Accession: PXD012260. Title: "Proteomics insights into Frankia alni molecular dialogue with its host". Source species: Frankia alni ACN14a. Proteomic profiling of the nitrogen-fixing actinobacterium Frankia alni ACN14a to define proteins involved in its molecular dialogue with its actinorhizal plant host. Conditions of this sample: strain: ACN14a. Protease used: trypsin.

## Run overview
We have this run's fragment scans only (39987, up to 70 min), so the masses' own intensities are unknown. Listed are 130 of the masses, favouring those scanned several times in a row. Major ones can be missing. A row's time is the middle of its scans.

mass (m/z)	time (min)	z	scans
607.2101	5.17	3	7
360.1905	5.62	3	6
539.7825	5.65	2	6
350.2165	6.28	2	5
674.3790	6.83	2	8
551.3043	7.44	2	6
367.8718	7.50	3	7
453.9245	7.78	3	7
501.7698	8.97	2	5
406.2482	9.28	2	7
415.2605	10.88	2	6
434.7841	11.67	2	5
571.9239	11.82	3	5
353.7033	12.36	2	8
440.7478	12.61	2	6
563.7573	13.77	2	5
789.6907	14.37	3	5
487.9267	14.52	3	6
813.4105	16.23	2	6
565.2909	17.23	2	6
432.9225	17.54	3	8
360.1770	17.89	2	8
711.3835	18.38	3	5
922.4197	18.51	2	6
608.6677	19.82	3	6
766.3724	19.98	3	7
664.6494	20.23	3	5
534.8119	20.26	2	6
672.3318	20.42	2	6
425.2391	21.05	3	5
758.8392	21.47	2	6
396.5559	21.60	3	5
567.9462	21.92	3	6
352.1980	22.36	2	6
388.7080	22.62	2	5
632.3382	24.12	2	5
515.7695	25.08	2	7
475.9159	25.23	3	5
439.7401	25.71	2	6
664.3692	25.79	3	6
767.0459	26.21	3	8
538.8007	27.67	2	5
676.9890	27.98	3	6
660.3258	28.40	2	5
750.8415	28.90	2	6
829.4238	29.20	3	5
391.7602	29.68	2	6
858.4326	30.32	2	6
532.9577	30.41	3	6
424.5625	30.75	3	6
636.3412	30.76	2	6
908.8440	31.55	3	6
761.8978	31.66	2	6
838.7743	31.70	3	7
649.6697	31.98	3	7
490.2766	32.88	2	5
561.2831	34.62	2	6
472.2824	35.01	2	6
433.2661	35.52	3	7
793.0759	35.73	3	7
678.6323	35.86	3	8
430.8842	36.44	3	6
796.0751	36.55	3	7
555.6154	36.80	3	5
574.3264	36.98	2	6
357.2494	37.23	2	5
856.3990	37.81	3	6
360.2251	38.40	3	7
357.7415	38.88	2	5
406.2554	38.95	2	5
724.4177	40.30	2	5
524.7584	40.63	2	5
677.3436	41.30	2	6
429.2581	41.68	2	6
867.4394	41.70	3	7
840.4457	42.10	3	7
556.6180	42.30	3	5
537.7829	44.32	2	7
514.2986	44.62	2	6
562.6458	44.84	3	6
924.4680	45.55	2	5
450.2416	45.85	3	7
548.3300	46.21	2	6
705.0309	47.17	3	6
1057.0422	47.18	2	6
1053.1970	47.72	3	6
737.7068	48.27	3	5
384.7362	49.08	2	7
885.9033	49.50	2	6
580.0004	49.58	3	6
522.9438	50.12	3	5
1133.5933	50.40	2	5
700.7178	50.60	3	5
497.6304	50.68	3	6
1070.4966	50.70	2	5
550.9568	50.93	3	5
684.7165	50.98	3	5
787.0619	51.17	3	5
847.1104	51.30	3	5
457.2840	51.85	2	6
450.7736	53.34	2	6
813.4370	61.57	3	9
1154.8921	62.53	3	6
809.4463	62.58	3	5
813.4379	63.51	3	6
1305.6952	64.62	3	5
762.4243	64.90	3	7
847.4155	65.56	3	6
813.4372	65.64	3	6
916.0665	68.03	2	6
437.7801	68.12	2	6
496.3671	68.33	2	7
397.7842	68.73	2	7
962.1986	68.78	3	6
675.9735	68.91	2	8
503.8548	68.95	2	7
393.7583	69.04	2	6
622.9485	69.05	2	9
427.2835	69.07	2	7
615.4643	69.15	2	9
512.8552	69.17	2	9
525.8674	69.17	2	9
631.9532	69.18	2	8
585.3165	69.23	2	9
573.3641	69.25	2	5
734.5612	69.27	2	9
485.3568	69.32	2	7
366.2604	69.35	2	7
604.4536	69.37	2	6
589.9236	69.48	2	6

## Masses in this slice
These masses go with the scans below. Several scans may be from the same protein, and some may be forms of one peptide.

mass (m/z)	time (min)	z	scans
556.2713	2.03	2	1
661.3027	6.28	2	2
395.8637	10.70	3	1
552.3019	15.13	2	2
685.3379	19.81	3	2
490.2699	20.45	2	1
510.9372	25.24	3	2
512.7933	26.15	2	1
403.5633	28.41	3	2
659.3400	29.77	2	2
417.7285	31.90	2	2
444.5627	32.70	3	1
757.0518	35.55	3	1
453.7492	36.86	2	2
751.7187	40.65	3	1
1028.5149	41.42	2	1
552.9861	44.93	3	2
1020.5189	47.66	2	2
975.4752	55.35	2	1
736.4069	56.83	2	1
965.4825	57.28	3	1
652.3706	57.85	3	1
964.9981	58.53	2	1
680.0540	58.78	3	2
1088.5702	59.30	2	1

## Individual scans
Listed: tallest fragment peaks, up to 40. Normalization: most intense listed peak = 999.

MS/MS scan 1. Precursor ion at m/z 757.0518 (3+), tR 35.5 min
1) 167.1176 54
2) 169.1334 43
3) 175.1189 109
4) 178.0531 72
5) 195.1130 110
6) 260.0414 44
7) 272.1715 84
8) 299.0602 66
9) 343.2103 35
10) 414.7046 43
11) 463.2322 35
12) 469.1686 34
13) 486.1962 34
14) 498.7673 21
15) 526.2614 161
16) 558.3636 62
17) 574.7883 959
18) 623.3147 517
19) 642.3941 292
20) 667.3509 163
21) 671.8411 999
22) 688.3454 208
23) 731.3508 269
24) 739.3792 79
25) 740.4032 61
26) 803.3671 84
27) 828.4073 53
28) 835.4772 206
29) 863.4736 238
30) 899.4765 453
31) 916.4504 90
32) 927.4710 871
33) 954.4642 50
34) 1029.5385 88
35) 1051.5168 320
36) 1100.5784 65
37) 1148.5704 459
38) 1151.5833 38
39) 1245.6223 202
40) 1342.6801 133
Annotation:
  175.12 y1+ +R
  739.38 y7+
  954.46 y10+ +GSA
  1051.52 y11+ +P
  526.26 y11++
  1148.57 y12+ +P
  574.79 y12++
  1245.62 y13+ +P
  623.31 y13++
  1342.68 y14+ +P
  671.84 y14++
  731.35 b7+
  828.41 b8+ +P
  414.70 b8++
  927.47 b9+ +V
  667.35 b7-CH4SO+
  863.47 b9-CH4SO+
  899.48 a9+
  167.12 int. PP-CO
  195.11 int. PP
Peptide candidates: {"GRVVGM(+15.99)DPVPPPPGSASSFAATR": "90%"}
Source protein: Elongation factor G (FRAAL2131, Q0RNV6)

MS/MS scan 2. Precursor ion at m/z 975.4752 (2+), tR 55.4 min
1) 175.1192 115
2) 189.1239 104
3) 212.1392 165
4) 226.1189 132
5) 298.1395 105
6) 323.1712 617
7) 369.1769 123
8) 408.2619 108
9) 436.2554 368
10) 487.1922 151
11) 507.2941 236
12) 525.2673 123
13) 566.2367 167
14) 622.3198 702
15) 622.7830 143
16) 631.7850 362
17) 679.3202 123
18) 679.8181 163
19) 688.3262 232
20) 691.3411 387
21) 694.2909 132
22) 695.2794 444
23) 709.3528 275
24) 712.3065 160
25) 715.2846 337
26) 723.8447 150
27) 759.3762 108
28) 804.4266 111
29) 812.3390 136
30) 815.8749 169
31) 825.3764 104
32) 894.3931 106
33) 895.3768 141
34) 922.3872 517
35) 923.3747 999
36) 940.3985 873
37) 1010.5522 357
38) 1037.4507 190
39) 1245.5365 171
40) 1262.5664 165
Annotation:
  189.12 y2+ +LG
  1010.55 y10+
  226.12 b2+ +QP
  712.31 b6+
  940.40 b8+ +PM
  1037.45 b9+ +P
  1262.57 b11+ +PQ
  631.79 b11++
  688.33 b12++ +L
  723.84 b13++ +A
  566.24 b5-NH3+
  694.29 b6-H2O+
  695.28 b6-NH3+
  922.39 b8-H2O+
  923.37 b8-NH3+
  1245.54 b11-NH3+
  622.78 b11-H2O++
  679.32 b12-H2O++
  679.82 b12-NH3++
  815.87 b15-H2O++
  323.17 int. PPQ
  436.26 int. PPQL
  487.19 int. HGYE
  507.29 int. PPQLA
  525.27 int. PQLAD
  622.32 int. PPQLAD
Peptide candidates: {"QPHGYEPMPPQLADSLLG": "90%"}
Source protein: Elongation factor G (FRAAL2131, Q0RNV6)

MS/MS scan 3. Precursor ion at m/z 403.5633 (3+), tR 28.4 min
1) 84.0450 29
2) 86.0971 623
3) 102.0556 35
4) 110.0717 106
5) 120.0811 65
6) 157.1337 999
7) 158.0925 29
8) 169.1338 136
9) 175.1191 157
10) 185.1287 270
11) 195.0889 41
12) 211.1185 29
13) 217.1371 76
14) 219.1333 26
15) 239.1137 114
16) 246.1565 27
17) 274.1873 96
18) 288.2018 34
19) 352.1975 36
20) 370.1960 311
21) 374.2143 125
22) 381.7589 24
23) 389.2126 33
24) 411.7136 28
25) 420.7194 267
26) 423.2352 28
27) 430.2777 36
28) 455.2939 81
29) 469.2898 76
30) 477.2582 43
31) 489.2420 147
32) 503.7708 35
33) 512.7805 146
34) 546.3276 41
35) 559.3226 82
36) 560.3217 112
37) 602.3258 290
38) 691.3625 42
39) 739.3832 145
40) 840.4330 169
Annotation:
  175.12 y1+ +R
  246.16 y2+ +A
  374.21 y3+ +Q
  489.24 y4+ +D
  602.33 y5+ +L
  739.38 y6+ +H
  370.20 y6++
  840.43 y7+ +T
  420.72 y7++
  477.26 y8++ +I
  512.78 y9++ +A
  185.13 b2+ +AI
  158.09 y1-NH3+
  411.71 y7-H2O++
  503.77 y9-H2O++
  560.32 y10-H2O++
  157.13 a2+
  211.12 int. TH-CO
  239.11 int. TH
  352.20 int. ITH
  423.24 int. AITH
  84.05 immonium Q-NH3
  86.10 immonium L/I
  110.07 immonium H
Peptide candidates: {"AIAITHLDQAR": "99%"}
Source protein: Elongation factor G (FRAAL2131, Q0RNV6)

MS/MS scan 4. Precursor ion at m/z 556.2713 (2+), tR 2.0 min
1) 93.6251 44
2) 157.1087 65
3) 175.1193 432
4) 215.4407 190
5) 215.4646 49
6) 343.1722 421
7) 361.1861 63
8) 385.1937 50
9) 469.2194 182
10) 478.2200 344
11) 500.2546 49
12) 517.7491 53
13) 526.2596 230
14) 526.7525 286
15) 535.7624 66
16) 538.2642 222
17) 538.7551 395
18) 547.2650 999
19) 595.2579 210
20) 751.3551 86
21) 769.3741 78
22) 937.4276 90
Annotation:
  175.12 y1+ +R
  361.19 y3+ +GE
  769.37 y6+ +HDR
  385.19 y6++
  478.22 y8++ +AD
  343.17 b3+ +RAD
  595.26 b5+ +HD
  751.36 b6+ +R
  937.43 b8+ +GE
  469.22 b8++
  157.11 y1-H2O+
  500.25 y4-NH3+
  547.27 precursor-H2O++
Peptide candidates: {"RADHDRGER": "99%"}
Source protein: Elongation factor G (FRAAL2131, Q0RNV6)

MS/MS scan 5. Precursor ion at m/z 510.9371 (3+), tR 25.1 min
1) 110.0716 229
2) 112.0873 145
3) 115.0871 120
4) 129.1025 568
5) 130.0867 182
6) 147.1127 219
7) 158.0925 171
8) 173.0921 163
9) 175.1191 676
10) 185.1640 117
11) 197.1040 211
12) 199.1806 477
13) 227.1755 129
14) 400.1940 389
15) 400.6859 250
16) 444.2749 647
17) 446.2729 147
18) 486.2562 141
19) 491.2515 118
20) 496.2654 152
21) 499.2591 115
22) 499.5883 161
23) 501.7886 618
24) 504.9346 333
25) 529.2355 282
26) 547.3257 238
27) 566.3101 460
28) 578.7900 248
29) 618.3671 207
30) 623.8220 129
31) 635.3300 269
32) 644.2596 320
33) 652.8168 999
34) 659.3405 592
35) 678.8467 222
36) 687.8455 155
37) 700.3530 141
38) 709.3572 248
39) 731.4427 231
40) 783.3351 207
Annotation:
  175.12 y1+ +R
  446.27 y4+ +ALS
  547.33 y5+ +T
  731.44 y7+ +LA
  444.27 y8++ +R
  501.79 y9++ +D
  566.31 y10++ +E
  623.82 y11++ +D
  659.34 y12++ +A
  400.19 b4+
  529.24 b5+ +E
  644.26 b6+ +D
  400.69 b7++ +R
  578.79 b11++
  635.33 b12++ +L
  678.85 b13++ +S
  158.09 y1-NH3+
  197.10 b2-NH3+
  783.34 b7-NH3+
  504.93 precursor-H2O+++
  173.09 int. AT
  112.09 immonium R-NH3
Peptide candidates: {"GRADEDRLATALSR": "99%"}
Source protein: Elongation factor G (FRAAL2131, Q0RNV6)

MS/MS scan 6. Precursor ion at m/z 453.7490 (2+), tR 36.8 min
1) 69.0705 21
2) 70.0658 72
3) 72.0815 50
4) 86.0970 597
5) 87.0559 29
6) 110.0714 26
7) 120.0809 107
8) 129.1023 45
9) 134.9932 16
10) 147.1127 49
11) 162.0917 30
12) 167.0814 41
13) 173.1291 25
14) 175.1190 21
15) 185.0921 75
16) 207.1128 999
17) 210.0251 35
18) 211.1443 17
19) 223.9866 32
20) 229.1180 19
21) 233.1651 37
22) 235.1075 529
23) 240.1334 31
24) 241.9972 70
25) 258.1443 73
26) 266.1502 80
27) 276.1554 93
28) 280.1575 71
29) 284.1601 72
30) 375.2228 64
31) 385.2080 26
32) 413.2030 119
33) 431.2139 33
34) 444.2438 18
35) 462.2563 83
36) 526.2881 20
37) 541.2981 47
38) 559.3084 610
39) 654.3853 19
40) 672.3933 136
Annotation:
  147.11 y1+ +K
  276.16 y2+ +E
  375.22 y3+ +V
  462.26 y4+ +S
  559.31 y5+ +P
  280.16 y5++
  672.39 y6+ +I
  235.11 b2+ +SF
  129.10 y1-H2O+
  258.14 y2-H2O+
  444.24 y4-H2O+
  541.30 y5-H2O+
  654.39 y6-H2O+
  207.11 a2+
  167.08 int. PS-H2O
  185.09 int. PS
  211.14 int. IP
  229.12 int. VE
  266.15 int. PSV-H2O
  284.16 int. PSV
  413.20 int. PSVE
  70.07 immonium P
  72.08 immonium V
  86.10 immonium L/I
  120.08 immonium F
Peptide candidates: {"SFIPSVEK": "99%"}
Source protein: Elongation factor G (FRAAL2131, Q0RNV6)

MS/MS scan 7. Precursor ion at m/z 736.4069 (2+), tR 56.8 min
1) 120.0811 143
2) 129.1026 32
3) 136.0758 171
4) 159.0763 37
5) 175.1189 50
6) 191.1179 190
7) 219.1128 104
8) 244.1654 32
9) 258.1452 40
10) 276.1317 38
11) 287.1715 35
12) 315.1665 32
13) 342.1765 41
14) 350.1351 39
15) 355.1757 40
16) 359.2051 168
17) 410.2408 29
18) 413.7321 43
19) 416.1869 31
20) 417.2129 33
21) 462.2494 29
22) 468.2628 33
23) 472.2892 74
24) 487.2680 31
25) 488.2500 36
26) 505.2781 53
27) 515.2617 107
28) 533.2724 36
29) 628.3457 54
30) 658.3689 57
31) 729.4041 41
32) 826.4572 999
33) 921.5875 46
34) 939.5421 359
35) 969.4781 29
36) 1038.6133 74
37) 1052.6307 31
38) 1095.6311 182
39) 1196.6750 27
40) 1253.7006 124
Annotation:
  175.12 y1+ +R
  359.21 y3+ +PS
  472.29 y4+ +L
  658.37 y5+ +W
  729.40 y6+ +A
  826.46 y7+ +P
  413.73 y7++
  939.54 y8+ +L
  1038.61 y9+ +V
  1095.63 y10+ +G
  1196.68 y11+ +T
  1253.70 y12+ +G
  219.11 b2+ +AF
  276.13 b3+ +G
  533.27 b6+ +TGV
  342.18 y3-NH3+
  515.26 b6-H2O+
  628.35 b7-H2O+
  191.12 a2+
  505.28 a6+
  159.08 int. GT
  258.15 int. TGV
  315.17 int. GTGV
  355.18 int. PAW
  468.26 int. LPAW
  120.08 immonium F
Peptide candidates: {"AFGTGVLPAWLPSR": "99%"}
Source protein: Elongation factor G (FRAAL2131, Q0RNV6)

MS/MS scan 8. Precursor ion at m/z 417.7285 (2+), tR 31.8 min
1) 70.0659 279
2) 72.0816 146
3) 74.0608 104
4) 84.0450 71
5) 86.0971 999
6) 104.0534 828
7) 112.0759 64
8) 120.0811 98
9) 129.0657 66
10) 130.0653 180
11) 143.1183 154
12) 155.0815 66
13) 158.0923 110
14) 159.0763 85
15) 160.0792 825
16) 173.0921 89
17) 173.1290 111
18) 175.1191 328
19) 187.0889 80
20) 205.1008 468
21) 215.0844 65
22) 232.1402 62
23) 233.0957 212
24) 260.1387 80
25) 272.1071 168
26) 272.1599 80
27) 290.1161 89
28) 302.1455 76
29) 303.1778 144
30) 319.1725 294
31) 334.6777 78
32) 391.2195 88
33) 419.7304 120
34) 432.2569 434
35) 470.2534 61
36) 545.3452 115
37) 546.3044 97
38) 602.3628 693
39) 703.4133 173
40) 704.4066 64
Annotation:
  175.12 y1+ +R
  232.14 y2+ +G
  319.17 y3+ +S
  432.26 y4+ +L
  545.35 y5+ +L
  602.36 y6+ +G
  703.41 y7+ +T
  233.10 b2+ +MT
  290.12 b3+ +G
  158.09 y1-NH3+
  302.15 y3-NH3+
  215.08 b2-H2O+
  272.11 b3-H2O+
  205.10 a2+
  159.08 int. TG
  272.16 int. TGL
  74.06 immonium T
  86.10 immonium L/I
  104.05 immonium M
Peptide candidates: {"MTGLLSGR": "99%"}
Source protein: Elongation factor G (FRAAL2131, Q0RNV6)

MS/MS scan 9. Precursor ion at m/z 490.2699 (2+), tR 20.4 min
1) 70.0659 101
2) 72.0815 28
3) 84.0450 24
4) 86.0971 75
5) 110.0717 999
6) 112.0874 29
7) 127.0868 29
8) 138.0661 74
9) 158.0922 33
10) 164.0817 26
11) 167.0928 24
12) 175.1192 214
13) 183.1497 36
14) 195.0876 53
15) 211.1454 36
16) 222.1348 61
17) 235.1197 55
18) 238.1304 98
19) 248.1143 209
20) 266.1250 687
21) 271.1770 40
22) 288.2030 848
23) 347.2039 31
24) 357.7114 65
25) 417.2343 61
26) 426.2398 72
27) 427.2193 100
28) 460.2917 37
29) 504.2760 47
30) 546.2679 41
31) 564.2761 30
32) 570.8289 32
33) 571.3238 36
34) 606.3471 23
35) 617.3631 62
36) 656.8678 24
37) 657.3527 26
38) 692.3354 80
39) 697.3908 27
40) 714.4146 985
Annotation:
  175.12 y1+ +R
  288.20 y2+ +L
  504.28 y4+ +TD
  617.36 y5+ +L
  714.41 y6+ +P
  357.71 y6++
  426.24 y7++ +H
  266.13 b3+ +AGH
  692.34 b7+
  158.09 y1-NH3+
  271.18 y2-NH3+
  697.39 y6-NH3+
  417.23 y7-H2O++
  248.11 b3-H2O+
  238.13 a3+
  167.09 int. GH-CO
  183.15 int. PL-CO
  195.09 int. GH
  211.15 int. PL
  235.12 int. HP
  427.22 int. PLTD
  70.07 immonium P
  86.10 immonium L/I
  110.07 immonium H
  112.09 immonium R-NH3
Peptide candidates: {"AGHPLTDLR": "99%"}
Source protein: Elongation factor G (FRAAL2131, Q0RNV6)

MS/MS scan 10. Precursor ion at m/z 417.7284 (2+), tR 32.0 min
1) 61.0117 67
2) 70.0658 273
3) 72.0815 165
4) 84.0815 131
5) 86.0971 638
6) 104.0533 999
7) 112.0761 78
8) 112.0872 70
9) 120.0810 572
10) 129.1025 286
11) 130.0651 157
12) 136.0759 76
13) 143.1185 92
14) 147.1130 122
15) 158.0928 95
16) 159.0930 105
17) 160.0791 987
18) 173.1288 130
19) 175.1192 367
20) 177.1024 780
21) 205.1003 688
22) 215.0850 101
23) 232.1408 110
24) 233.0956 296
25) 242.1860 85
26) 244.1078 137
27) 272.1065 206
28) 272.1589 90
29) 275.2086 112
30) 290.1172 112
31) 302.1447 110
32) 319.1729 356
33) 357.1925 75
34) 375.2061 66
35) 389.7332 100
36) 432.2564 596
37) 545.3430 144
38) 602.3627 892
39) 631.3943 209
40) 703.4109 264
Same precursor as scan 8 and at about the same time. The peaks in common include scan 8's b3+, y1+, y2+, y3+, y4+, y5+, y6+ and y7+.
Annotation:
  175.12 y1+ +R
  232.14 y2+ +G
  319.17 y3+ +S
  432.26 y4+ +L
  545.34 y5+ +L
  602.36 y6+ +G
  703.41 y7+ +T
  233.10 b2+ +MT
  290.12 b3+ +G
  158.09 y1-NH3+
  302.14 y3-NH3+
  215.09 b2-H2O+
  272.11 b3-H2O+
  205.10 a2+
  272.16 int. TGL
  86.10 immonium L/I
  104.05 immonium M
  112.09 immonium R-NH3
Peptide candidates: {"MTGLLSGR": "99%"}
Source protein: Elongation factor G (FRAAL2131, Q0RNV6)

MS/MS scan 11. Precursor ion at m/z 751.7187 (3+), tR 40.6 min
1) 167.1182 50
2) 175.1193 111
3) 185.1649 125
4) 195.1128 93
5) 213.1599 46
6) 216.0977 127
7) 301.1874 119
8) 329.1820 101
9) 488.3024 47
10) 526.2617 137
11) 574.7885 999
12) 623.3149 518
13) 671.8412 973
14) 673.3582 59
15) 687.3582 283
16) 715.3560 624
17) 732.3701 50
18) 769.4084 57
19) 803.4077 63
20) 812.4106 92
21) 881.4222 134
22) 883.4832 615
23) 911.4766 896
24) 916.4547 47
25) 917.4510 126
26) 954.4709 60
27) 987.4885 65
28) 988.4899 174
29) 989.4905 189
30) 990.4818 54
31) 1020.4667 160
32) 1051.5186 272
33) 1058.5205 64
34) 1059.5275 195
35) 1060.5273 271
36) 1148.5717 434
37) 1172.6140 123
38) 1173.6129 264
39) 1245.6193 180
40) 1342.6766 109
Against scan 1, this peptide measures about 16.00 Da lighter. The peaks in common include scan 1's y11+, y11++, y12+, y12++, y13+, y13++, y14+ and y14++. Shifted by that mass: that scan's b7+ to 715.36, b8+ to 812.41, b9+ to 911.48.
Annotation:
  175.12 y1+ +R
  954.47 y10+
  1051.52 y11+ +P
  526.26 y11++
  1148.57 y12+ +P
  574.79 y12++
  1245.62 y13+ +P
  623.31 y13++
  1342.68 y14+ +P
  671.84 y14++
  715.36 b7+
  812.41 b8+ +P
  911.48 b9+ +V
  989.49 b21++
  687.36 a7+
  883.48 a9+
  167.12 int. PP-CO
  195.11 int. PP
  216.10 int. GSA
Peptide candidates: {"GRVVGMDPVPPPPGSASSFAATR": "90%"}
Source protein: Elongation factor G (FRAAL2131, Q0RNV6)

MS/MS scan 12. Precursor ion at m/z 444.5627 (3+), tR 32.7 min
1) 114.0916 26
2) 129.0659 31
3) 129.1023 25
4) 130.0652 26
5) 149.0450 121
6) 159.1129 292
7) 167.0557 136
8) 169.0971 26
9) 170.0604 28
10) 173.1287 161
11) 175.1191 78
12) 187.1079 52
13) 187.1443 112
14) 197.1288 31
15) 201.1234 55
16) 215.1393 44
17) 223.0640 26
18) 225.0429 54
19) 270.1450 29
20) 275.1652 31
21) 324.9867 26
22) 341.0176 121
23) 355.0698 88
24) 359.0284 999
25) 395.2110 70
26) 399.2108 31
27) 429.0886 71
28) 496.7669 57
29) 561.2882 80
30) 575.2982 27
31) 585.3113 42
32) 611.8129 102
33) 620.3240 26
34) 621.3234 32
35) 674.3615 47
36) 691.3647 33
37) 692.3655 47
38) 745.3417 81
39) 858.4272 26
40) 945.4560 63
Annotation:
  175.12 y1+ +R
  399.21 y3+ +SH
  585.31 y5+ +SV
  745.34 y6+ +C(+57.02)
  858.43 y7+ +L
  945.46 y8+ +S
  187.11 b2+ +SV
  169.10 b2-H2O+
  159.11 a2+
Peptide candidates: {"SVSLSLC(+57.02)SVSHR": "99%"}
Source protein: Elongation factor G (FRAAL2131, Q0RNV6)

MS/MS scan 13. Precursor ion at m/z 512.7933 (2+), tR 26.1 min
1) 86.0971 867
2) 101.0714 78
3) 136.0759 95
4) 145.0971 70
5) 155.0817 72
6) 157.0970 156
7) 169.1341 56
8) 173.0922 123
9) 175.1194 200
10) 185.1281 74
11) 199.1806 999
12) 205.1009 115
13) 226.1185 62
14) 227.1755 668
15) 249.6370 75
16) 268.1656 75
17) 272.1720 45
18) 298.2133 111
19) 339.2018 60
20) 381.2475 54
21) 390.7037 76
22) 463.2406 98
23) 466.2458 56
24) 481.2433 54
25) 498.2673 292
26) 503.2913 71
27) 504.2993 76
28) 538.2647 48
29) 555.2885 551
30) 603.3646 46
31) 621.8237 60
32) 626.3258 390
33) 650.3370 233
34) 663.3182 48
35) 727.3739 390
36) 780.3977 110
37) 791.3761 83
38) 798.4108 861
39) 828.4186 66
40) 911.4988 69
Annotation:
  175.12 y1+ +R
  498.27 y4+ +PPE
  555.29 y5+ +G
  626.33 y6+ +A
  727.37 y7+ +T
  798.41 y8+ +A
  911.50 y9+ +L
  227.18 b2+ +LL
  298.21 b3+ +A
  481.24 y4-NH3+
  538.26 y5-NH3+
  780.40 y8-H2O+
  390.70 y8-H2O++
  381.25 b4-H2O+
  199.18 a2+
  145.10 int. AT-CO
  155.08 int. GP
  173.09 int. AT
  185.13 int. LA
  226.12 int. AGP
  86.10 immonium L/I
Peptide candidates: {"LLATAGPPER": "99%"}
Source protein: Elongation factor G (FRAAL2131, Q0RNV6)

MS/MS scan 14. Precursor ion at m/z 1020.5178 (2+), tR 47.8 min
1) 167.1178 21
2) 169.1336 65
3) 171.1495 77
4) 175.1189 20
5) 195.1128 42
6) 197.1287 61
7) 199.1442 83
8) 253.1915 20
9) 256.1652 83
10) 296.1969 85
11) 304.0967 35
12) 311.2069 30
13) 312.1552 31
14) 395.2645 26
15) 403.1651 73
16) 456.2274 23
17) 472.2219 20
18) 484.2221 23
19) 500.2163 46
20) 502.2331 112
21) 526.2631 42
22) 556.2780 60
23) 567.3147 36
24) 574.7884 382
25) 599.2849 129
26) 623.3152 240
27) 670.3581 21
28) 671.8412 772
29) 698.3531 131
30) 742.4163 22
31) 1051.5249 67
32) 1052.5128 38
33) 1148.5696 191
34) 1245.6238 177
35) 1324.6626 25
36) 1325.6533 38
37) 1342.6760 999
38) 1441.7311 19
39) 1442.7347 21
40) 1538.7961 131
Compared with scan 11, this peptide measures about 213.11 Da lighter. Shared peaks include that scan's y11+, y11++, y12+, y12++, y13+, y13++, y14+ and y14++. Moved by the same mass: that scan's b7+ to 502.23 (b5+ here), b8+ to 599.28 (b6+ here), b9+ to 698.35 (b7+ here).
Annotation:
  175.12 y1+ +R
  1051.52 y11+
  526.26 y11++
  1148.57 y12+ +P
  574.79 y12++
  1245.62 y13+ +P
  623.32 y13++
  1342.68 y14+ +P
  671.84 y14++
  1441.73 y15+ +V
  1538.80 y16+ +P
  199.14 b2+ +VV
  256.17 b3+ +G
  502.23 b5+ +MD
  599.28 b6+ +P
  698.35 b7+ +V
  1324.66 y14-H2O+
  1325.65 y14-NH3+
  484.22 b5-H2O+
  171.15 a2+
  670.36 a7+
  167.12 int. PP-CO
  169.13 int. PV-CO
  195.11 int. PP
  197.13 int. PV
  304.10 int. GMD
  312.16 int. DPV
  403.17 int. VGMD
  1442.73 y15+ M+1
Peptide candidates: {"VVGMDPVPPPPGSASSFAATR": "90%"}
Source protein: Elongation factor G (FRAAL2131, Q0RNV6)

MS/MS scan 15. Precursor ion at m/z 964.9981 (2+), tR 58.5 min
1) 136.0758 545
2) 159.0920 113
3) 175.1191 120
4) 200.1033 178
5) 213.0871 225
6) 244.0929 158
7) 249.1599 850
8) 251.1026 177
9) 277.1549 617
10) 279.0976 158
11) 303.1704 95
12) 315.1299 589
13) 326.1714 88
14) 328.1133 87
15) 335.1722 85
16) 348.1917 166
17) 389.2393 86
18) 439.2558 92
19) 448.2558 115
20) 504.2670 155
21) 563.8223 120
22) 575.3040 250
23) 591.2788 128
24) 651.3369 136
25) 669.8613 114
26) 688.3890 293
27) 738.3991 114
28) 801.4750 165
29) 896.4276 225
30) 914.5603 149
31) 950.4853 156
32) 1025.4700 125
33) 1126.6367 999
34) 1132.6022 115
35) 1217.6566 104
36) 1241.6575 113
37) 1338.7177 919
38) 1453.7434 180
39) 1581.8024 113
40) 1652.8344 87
Annotation:
  389.24 y3+ +LEK
  504.27 y4+ +D
  575.30 y5+ +A
  688.39 y6+ +L
  801.48 y7+ +L
  914.56 y8+ +L
  1126.64 y10+ +PD
  563.82 y10++
  1241.66 y11+ +D
  1338.72 y12+ +P
  669.86 y12++
  1453.74 y13+ +D
  1581.80 y15+ +GA
  1652.83 y16+ +A
  277.15 b2+ +YL
  348.19 b3+ +A
  591.28 b6+ +GAD
  249.16 a2+
  200.10 int. AGA
  213.09 int. DP
  244.09 int. GAD
  315.13 int. AGAD
  326.17 int. PDL
  328.11 int. DPD
  439.26 int. PDLL
  651.34 int. PDPDLL
  136.08 immonium Y
Peptide candidates: {"YLAGADPDPDLLLADLEK": "99%"}
Source protein: Elongation factor G (FRAAL2131, Q0RNV6)

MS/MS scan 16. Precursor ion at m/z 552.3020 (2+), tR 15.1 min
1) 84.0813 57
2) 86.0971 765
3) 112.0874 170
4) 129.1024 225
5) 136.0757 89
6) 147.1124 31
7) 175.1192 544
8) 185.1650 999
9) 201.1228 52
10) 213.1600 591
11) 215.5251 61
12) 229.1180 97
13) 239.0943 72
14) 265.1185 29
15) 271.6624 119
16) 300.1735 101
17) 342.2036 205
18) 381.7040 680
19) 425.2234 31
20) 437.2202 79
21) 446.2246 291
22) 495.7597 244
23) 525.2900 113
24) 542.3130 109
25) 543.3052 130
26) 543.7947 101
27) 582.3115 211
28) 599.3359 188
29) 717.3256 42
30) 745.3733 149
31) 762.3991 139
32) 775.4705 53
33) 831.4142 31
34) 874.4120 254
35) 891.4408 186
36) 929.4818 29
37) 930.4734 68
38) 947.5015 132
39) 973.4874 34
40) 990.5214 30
Annotation:
  175.12 y1+ +R
  542.31 y5+
  271.66 y5++
  599.34 y6+ +G
  300.17 y6++
  762.40 y7+ +Y
  381.70 y7++
  891.44 y8+ +E
  446.22 y8++
  990.52 y9+ +V
  495.76 y9++
  213.16 b2+ +IV
  342.20 b3+ +E
  929.48 b9+
  525.29 y5-NH3+
  582.31 y6-NH3+
  745.37 y7-NH3+
  874.41 y8-NH3+
  437.22 y8-H2O++
  973.49 y9-NH3+
  185.17 a2+
  543.31 precursor-H2O++
  543.79 precursor-NH3++
  201.12 int. VE-CO
  229.12 int. VE
  86.10 immonium L/I
  112.09 immonium R-NH3
  136.08 immonium Y
Peptide candidates: {"IVEYGPGGRR": "99%"}
Source protein: Elongation factor G (FRAAL2131, Q0RNV6)

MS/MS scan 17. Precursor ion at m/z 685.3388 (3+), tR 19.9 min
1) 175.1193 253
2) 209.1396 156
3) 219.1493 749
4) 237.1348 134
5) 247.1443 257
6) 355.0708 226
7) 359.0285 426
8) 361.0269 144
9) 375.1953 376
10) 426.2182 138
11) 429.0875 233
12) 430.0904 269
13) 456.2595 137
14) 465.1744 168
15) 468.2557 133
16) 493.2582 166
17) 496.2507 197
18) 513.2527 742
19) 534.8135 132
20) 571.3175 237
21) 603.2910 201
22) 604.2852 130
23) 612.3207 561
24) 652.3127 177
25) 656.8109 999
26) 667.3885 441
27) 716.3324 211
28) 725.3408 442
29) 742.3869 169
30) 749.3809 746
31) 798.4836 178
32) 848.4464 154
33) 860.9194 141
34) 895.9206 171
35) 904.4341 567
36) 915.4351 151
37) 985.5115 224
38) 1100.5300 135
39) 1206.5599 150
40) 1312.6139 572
Annotation:
  175.12 y1+ +R
  426.22 y4+ +GHG
  513.25 y5+ +S
  612.32 y6+ +V
  749.38 y7+ +H
  375.20 y7++
  848.45 y8+ +V
  985.51 y9+ +H
  493.26 y9++
  1100.53 y10+ +D
  1312.61 y12+ +PD
  656.81 y12++
  725.34 y13++ +H
  860.92 y16++ +GTL
  904.43 y17++ +S
  603.29 y17+++
  652.31 y18+++ +F
  247.14 b2+ +VF
  742.39 b7+
  1206.56 b11+
  716.33 y13-H2O++
  895.92 y17-NH3++
  219.15 a2+
  209.14 int. HV-CO
  237.13 int. HV
  465.17 int. HPDD
Peptide candidates: {"VFSGTLHPDDHVHVSGHGR": "99%"}
Source protein: Elongation factor G (FRAAL2131, Q0RNV6)

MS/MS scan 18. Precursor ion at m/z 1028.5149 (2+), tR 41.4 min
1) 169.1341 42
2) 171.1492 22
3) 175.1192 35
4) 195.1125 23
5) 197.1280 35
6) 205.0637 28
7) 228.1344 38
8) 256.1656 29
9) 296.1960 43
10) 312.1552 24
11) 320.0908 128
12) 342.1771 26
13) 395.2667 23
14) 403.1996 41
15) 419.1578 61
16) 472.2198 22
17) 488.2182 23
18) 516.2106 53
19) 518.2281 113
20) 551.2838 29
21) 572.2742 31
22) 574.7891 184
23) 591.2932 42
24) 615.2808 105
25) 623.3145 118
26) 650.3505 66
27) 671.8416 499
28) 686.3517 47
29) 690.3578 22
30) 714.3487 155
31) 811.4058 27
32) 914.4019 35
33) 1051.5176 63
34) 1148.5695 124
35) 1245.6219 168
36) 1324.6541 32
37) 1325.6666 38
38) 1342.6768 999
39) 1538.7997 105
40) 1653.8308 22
Relative to scan 14, the neutral mass is about 15.99 Da heavier. The peaks in common include scan 14's y11+, y12+, y12++, y13+, y13++, y14+, y14++ and y16+. Moved by the same mass: scan 14's b5+ to 518.23, b6+ to 615.28, b7+ to 714.35.
Annotation:
  175.12 y1+ +R
  1051.52 y11+
  1148.57 y12+ +P
  574.79 y12++
  1245.62 y13+ +P
  623.31 y13++
  1342.68 y14+ +P
  671.84 y14++
  1538.80 y16+ +PV
  1653.83 y17+ +D
  256.17 b3+ +VVG
  403.20 b4+ +M(+15.99)
  518.23 b5+ +D
  615.28 b6+ +P
  714.35 b7+ +V
  811.41 b8+ +P
  1324.65 y14-H2O+
  551.28 b6-CH4SO+
  650.35 b7-CH4SO+
  171.15 a2+
  686.35 a7+
  169.13 int. PV-CO
  195.11 int. PP
  197.13 int. PV
  205.06 int. GM(+15.99)
  312.16 int. DPV
  320.09 int. GM(+15.99)D
  419.16 int. VGM(+15.99)D
  1325.67 y14-H2O+ M+1
Peptide candidates: {"VVGM(+15.99)DPVPPPPGSASSFAATR": "90%"}
Source protein: Elongation factor G (FRAAL2131, Q0RNV6)

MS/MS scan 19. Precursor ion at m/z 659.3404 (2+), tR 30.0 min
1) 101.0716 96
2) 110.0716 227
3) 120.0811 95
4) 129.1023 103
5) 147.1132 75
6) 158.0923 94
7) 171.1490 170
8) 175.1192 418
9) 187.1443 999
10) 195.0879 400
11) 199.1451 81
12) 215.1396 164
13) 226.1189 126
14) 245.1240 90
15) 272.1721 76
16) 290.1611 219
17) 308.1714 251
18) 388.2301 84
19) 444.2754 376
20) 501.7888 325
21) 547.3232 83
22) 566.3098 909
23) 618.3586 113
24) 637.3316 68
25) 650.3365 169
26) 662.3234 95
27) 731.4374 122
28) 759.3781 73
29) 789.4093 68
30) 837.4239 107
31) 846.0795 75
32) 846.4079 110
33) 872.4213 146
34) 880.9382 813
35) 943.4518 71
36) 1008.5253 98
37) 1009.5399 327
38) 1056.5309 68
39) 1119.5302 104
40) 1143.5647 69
Relative to scan 5, the neutral mass is about 213.12 Da lighter. Recurring here: scan 5's y1+, y5+, y7+, y8++, y9++ and y10++.
Annotation:
  175.12 y1+ +R
  547.32 y5+
  618.36 y6+ +A
  731.44 y7+ +L
  444.28 y8++ +R
  501.79 y9++ +D
  566.31 y10++ +E
  943.45 b9+
  1056.53 b10+ +L
  1143.56 b11+ +S
  158.09 y1-NH3+
  245.12 y2-NH3+
  650.34 precursor-H2O++
Peptide candidates: {"ADEDRLATALSR": "99%"}
Source protein: Elongation factor G (FRAAL2131, Q0RNV6)

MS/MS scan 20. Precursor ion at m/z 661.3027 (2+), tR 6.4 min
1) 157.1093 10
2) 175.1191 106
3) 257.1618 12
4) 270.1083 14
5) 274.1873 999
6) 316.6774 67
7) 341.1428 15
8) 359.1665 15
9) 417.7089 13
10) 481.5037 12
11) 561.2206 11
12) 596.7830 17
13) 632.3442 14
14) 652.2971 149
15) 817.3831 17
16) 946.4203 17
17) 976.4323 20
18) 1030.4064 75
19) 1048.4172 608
Annotation:
  175.12 y1+ +R
  274.19 y2+ +V
  632.34 y5+ +RSD
  417.71 y7++ +SD
  596.78 y11++
  1048.42 b10+
  157.11 y1-H2O+
  257.16 y2-NH3+
  817.38 y7-NH3+
  946.42 y8-NH3+
  270.11 b3-H2O+
  341.14 b4-H2O+
  1030.41 b10-H2O+
  652.30 precursor-H2O++
  359.17 int. SDR
Peptide candidates: {"ESAAESDRSDVR": "90%"}
Source protein: Elongation factor G (FRAAL2131, Q0RNV6)

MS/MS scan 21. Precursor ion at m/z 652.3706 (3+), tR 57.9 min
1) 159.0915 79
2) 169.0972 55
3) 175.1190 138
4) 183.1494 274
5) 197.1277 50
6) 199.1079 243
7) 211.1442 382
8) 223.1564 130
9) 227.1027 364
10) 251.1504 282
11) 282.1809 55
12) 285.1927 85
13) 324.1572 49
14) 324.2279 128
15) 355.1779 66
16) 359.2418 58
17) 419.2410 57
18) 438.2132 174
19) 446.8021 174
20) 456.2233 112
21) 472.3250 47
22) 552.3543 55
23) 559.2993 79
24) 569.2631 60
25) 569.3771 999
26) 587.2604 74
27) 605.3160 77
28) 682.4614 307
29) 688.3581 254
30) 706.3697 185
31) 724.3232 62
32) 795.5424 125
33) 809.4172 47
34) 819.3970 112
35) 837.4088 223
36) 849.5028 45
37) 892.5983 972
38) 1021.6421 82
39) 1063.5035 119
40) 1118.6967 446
Annotation:
  175.12 y1+ +R
  359.24 y3+ +AI
  472.33 y4+ +I
  569.38 y5+ +P
  285.19 y5++
  682.46 y6+ +L
  795.54 y7+ +L
  892.60 y8+ +P
  446.80 y8++
  1021.64 y9+ +E
  1118.70 y10+ +P
  251.15 b2+ +HL
  419.24 b4+ +PA
  605.32 b5+ +W
  706.37 b6+ +T
  837.41 b7+ +M
  1063.50 b9+ +PE
  552.35 y5-NH3+
  688.36 b6-H2O+
  819.40 b7-H2O+
  223.16 a2+
  809.42 a7+
  169.10 int. PA
  183.15 int. LP-CO
  199.11 int. PE-CO
  211.14 int. LP
  227.10 int. PE
  282.18 int. LPA
  324.16 int. PEP
  324.23 int. PLL
  355.18 int. PAW
  456.22 int. PAWT
  159.09 immonium W
Peptide candidates: {"HLPAWTMPEPLLPIAIR": "99%"}
Source protein: Elongation factor G (FRAAL2131, Q0RNV6)

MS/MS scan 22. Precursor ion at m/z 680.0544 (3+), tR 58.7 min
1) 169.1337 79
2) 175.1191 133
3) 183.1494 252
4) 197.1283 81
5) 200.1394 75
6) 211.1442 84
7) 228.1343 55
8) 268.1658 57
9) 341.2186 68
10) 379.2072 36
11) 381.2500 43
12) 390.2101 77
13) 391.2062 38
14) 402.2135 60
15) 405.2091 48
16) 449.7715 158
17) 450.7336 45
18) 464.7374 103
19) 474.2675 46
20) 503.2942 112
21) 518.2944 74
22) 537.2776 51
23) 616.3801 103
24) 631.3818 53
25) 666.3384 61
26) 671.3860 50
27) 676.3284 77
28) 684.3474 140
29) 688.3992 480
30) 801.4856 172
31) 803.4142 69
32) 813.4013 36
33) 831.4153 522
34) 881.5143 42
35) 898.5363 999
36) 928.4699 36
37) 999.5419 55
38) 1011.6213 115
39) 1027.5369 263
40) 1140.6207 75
Annotation:
  175.12 y1+ +R
  405.21 y3+ +TE
  518.29 y4+ +L
  631.38 y5+ +L
  688.40 y6+ +G
  801.49 y7+ +I
  898.54 y8+ +P
  449.77 y8++
  1011.62 y9+ +L
  379.21 b4+
  537.28 b6+ +GT
  684.35 b7+ +F
  831.42 b8+ +F
  928.47 b9+ +P
  464.74 b9++
  1027.54 b10+ +V
  1140.62 b11+ +L
  881.51 y8-NH3+
  666.34 b7-H2O+
  813.40 b8-H2O+
  999.54 a10+
  169.13 int. PV-CO
  183.15 int. LP-CO
  197.13 int. PV
  211.14 int. LP
  268.17 int. PIG
  381.25 int. LPIG
Peptide candidates: {"AVAHGTFFPVLPIGLLTER": "99%"}
Source protein: Elongation factor G (FRAAL2131, Q0RNV6)

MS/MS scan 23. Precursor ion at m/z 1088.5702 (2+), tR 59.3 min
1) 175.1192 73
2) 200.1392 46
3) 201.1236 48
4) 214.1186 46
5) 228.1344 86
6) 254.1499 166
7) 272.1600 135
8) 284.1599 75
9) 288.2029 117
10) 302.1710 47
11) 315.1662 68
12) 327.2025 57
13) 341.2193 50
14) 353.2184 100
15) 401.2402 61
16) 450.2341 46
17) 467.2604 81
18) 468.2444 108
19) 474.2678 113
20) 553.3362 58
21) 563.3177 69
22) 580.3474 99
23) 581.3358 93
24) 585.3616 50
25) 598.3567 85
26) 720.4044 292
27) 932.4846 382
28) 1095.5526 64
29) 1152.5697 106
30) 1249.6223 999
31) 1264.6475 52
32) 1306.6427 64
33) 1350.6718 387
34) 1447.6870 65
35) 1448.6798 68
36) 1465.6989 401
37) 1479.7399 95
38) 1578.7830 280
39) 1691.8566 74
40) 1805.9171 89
Annotation:
  175.12 y1+ +R
  288.20 y2+ +L
  474.27 y4+ +GE
  720.40 y6+ +FV
  932.48 y8+ +PD
  1095.55 y9+ +Y
  1152.57 y10+ +G
  1249.62 y11+ +P
  1350.67 y12+ +T
  1465.70 y13+ +D
  1578.78 y14+ +L
  1691.86 y15+ +L
  1805.92 y16+ +N
  272.16 b3+ +GLT
  598.36 b6+ +VNL
  1447.69 y13-H2O+
  1448.68 y13-NH3+
  254.15 b3-H2O+
  353.22 b4-H2O+
  467.26 b5-H2O+
  468.24 b5-NH3+
  580.35 b6-H2O+
  581.34 b6-NH3+
  200.14 int. NL-CO
  201.12 int. TV
  214.12 int. VN
  228.13 int. NL
  315.17 int. TVN
  327.20 int. VNL
  341.22 int. NLL
Peptide candidates: {"GLTVNLLDTPGYPDFVGELR": "99%"}
Source protein: Elongation factor G (FRAAL2131, Q0RNV6)

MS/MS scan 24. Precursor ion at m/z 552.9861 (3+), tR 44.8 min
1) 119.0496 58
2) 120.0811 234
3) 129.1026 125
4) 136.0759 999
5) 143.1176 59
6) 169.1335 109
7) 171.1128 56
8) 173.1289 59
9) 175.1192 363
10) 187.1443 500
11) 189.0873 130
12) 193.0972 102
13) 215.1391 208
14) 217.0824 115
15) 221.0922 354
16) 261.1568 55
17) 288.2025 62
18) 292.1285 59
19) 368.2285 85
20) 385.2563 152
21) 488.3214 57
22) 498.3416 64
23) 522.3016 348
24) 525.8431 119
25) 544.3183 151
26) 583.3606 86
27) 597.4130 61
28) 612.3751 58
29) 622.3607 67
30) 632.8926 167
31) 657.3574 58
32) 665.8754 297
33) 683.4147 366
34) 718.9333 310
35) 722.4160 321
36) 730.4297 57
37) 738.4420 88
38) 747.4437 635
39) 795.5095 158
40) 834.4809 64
Annotation:
  175.12 y1+ +R
  288.20 y2+ +L
  385.26 y3+ +P
  498.34 y4+ +I
  597.41 y5+ +V
  795.51 y7+ +PT
  525.84 y9++ +RV
  583.36 y10++ +D
  632.89 y11++ +V
  683.41 y12++ +T
  718.93 y13++ +A
  747.44 y14++ +G
  221.09 b2+ +YG
  292.13 b3+ +A
  368.23 y3-NH3+
  738.44 y14-H2O++
  193.10 a2+
  136.08 immonium Y
Peptide candidates: {"YGATVDRVPTVIPLR": "99%"}
Source protein: Elongation factor G (FRAAL2131, Q0RNV6)

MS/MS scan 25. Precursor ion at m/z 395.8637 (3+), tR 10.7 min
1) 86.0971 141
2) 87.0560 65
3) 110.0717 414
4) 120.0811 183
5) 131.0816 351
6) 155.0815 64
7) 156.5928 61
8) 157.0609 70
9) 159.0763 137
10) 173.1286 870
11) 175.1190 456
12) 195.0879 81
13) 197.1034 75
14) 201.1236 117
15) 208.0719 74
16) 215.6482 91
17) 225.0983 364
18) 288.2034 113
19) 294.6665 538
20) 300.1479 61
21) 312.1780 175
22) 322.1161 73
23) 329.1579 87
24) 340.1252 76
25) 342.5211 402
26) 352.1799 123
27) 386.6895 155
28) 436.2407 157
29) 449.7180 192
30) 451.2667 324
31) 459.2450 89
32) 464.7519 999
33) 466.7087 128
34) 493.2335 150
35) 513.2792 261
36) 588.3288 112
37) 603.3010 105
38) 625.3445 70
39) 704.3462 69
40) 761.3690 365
Annotation:
  175.12 y1+ +R
  312.18 y2+ +H
  156.59 y2++
  459.25 y3+ +F
  603.30 y5+ +GS
  704.35 y6+ +T
  761.37 y7+ +G
  449.72 y8++ +H
  300.15 y8+++
  493.23 y9++ +S
  329.16 y9+++
  201.12 b2+ +SL
  173.13 a2+
  131.08 int. GT-CO
  159.08 int. GT
  195.09 int. HG
  197.10 int. SH-CO
  225.10 int. SH
  86.10 immonium L/I
  110.07 immonium H
  120.08 immonium F
Peptide candidates: {"SLSHGTGSFHR": "99%"}
Source protein: Elongation factor G (FRAAL2131, Q0RNV6)

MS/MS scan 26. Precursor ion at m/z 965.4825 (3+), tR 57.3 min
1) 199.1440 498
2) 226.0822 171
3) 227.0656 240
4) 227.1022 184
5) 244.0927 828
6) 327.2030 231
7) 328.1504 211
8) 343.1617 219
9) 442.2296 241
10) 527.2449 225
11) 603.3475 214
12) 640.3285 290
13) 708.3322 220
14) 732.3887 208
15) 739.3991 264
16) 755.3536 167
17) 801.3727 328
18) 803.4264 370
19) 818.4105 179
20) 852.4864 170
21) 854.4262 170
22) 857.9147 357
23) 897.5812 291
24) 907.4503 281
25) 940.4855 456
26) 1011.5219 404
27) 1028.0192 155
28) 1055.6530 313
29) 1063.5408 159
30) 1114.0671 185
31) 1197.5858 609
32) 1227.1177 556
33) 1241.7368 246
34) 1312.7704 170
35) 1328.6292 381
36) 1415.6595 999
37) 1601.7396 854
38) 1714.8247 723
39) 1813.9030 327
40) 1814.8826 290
Annotation:
  603.35 y5+
  732.39 y6+ +E
  803.43 y7+ +A
  940.49 y8+ +H
  1011.52 y9+ +A
  1197.59 y11+ +GE
  1328.63 y12+ +M
  1415.66 y13+ +S
  708.33 y13++
  1601.74 y14+ +W
  801.37 y14++
  1714.82 y15+ +L
  857.91 y15++
  1813.90 y16+ +V
  907.45 y16++
  1028.02 y18++ +QL
  1063.54 y19++ +A
  1114.07 y20++ +T
  1227.12 y22++ +PE
  199.14 b2+ +VV
  327.20 b3+ +Q
  442.23 b4+ +D
  227.10 int. PE
  244.09 int. QD
  328.15 int. PET
  343.16 int. VQD
  527.24 int. PETAQ
  640.33 int. PETAQL
Peptide candidates: {"VVQDPETAQLVLWSMGEAHAESVLER": "99%"}
Source protein: Elongation factor G (FRAAL2131, Q0RNV6)

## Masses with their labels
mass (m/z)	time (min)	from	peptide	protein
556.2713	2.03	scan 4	RADHDRGER	Elongation factor G (Q0RNV6)
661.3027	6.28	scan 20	ESAAESDRSDVR	Elongation factor G (Q0RNV6)
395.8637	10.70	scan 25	SLSHGTGSFHR	Elongation factor G (Q0RNV6)
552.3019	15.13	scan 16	IVEYGPGGRR	Elongation factor G (Q0RNV6)
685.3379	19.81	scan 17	VFSGTLHPDDHVHVSGHGR	Elongation factor G (Q0RNV6)
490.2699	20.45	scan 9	AGHPLTDLR	Elongation factor G (Q0RNV6)
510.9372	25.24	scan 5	GRADEDRLATALSR	Elongation factor G (Q0RNV6)
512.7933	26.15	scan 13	LLATAGPPER	Elongation factor G (Q0RNV6)
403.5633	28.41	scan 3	AIAITHLDQAR	Elongation factor G (Q0RNV6)
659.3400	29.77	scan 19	ADEDRLATALSR	Elongation factor G (Q0RNV6)
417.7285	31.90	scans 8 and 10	MTGLLSGR	Elongation factor G (Q0RNV6)
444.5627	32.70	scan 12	SVSLSLC(+57.02)SVSHR	Elongation factor G (Q0RNV6)
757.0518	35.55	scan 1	GRVVGM(+15.99)DPVPPPPGSASSFAATR	Elongation factor G (Q0RNV6)
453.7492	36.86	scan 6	SFIPSVEK	Elongation factor G (Q0RNV6)
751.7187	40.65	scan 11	GRVVGMDPVPPPPGSASSFAATR	Elongation factor G (Q0RNV6)
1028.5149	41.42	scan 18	VVGM(+15.99)DPVPPPPGSASSFAATR	Elongation factor G (Q0RNV6)
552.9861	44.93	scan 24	YGATVDRVPTVIPLR	Elongation factor G (Q0RNV6)
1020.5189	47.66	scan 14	VVGMDPVPPPPGSASSFAATR	Elongation factor G (Q0RNV6)
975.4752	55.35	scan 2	QPHGYEPMPPQLADSLLG	Elongation factor G (Q0RNV6)
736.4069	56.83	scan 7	AFGTGVLPAWLPSR	Elongation factor G (Q0RNV6)
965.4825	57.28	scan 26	VVQDPETAQLVLWSMGEAHAESVLER	Elongation factor G (Q0RNV6)
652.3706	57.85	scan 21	HLPAWTMPEPLLPIAIR	Elongation factor G (Q0RNV6)
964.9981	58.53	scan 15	YLAGADPDPDLLLADLEK	Elongation factor G (Q0RNV6)
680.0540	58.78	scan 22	AVAHGTFFPVLPIGLLTER	Elongation factor G (Q0RNV6)
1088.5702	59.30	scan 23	GLTVNLLDTPGYPDFVGELR	Elongation factor G (Q0RNV6)

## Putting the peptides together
- Scans 1, 2, 3, 4, 5, 6, 7, 8, 9, 10, 11, 12, 13, 14, 15, 16, 17, 18, 19, 20, 21, 22, 23, 24, 25 and 26: 23 peptides of Elongation factor G (FRAAL2131, Q0RNV6). These scans cover residues 15-24, 49-80, 118-128, 141-154, 162-191, 216-261, 358-376, 435-451, 454-467, 477-502, 507-521, 574-581, 593-601, 666-688 and 709-737 of its 737 residues.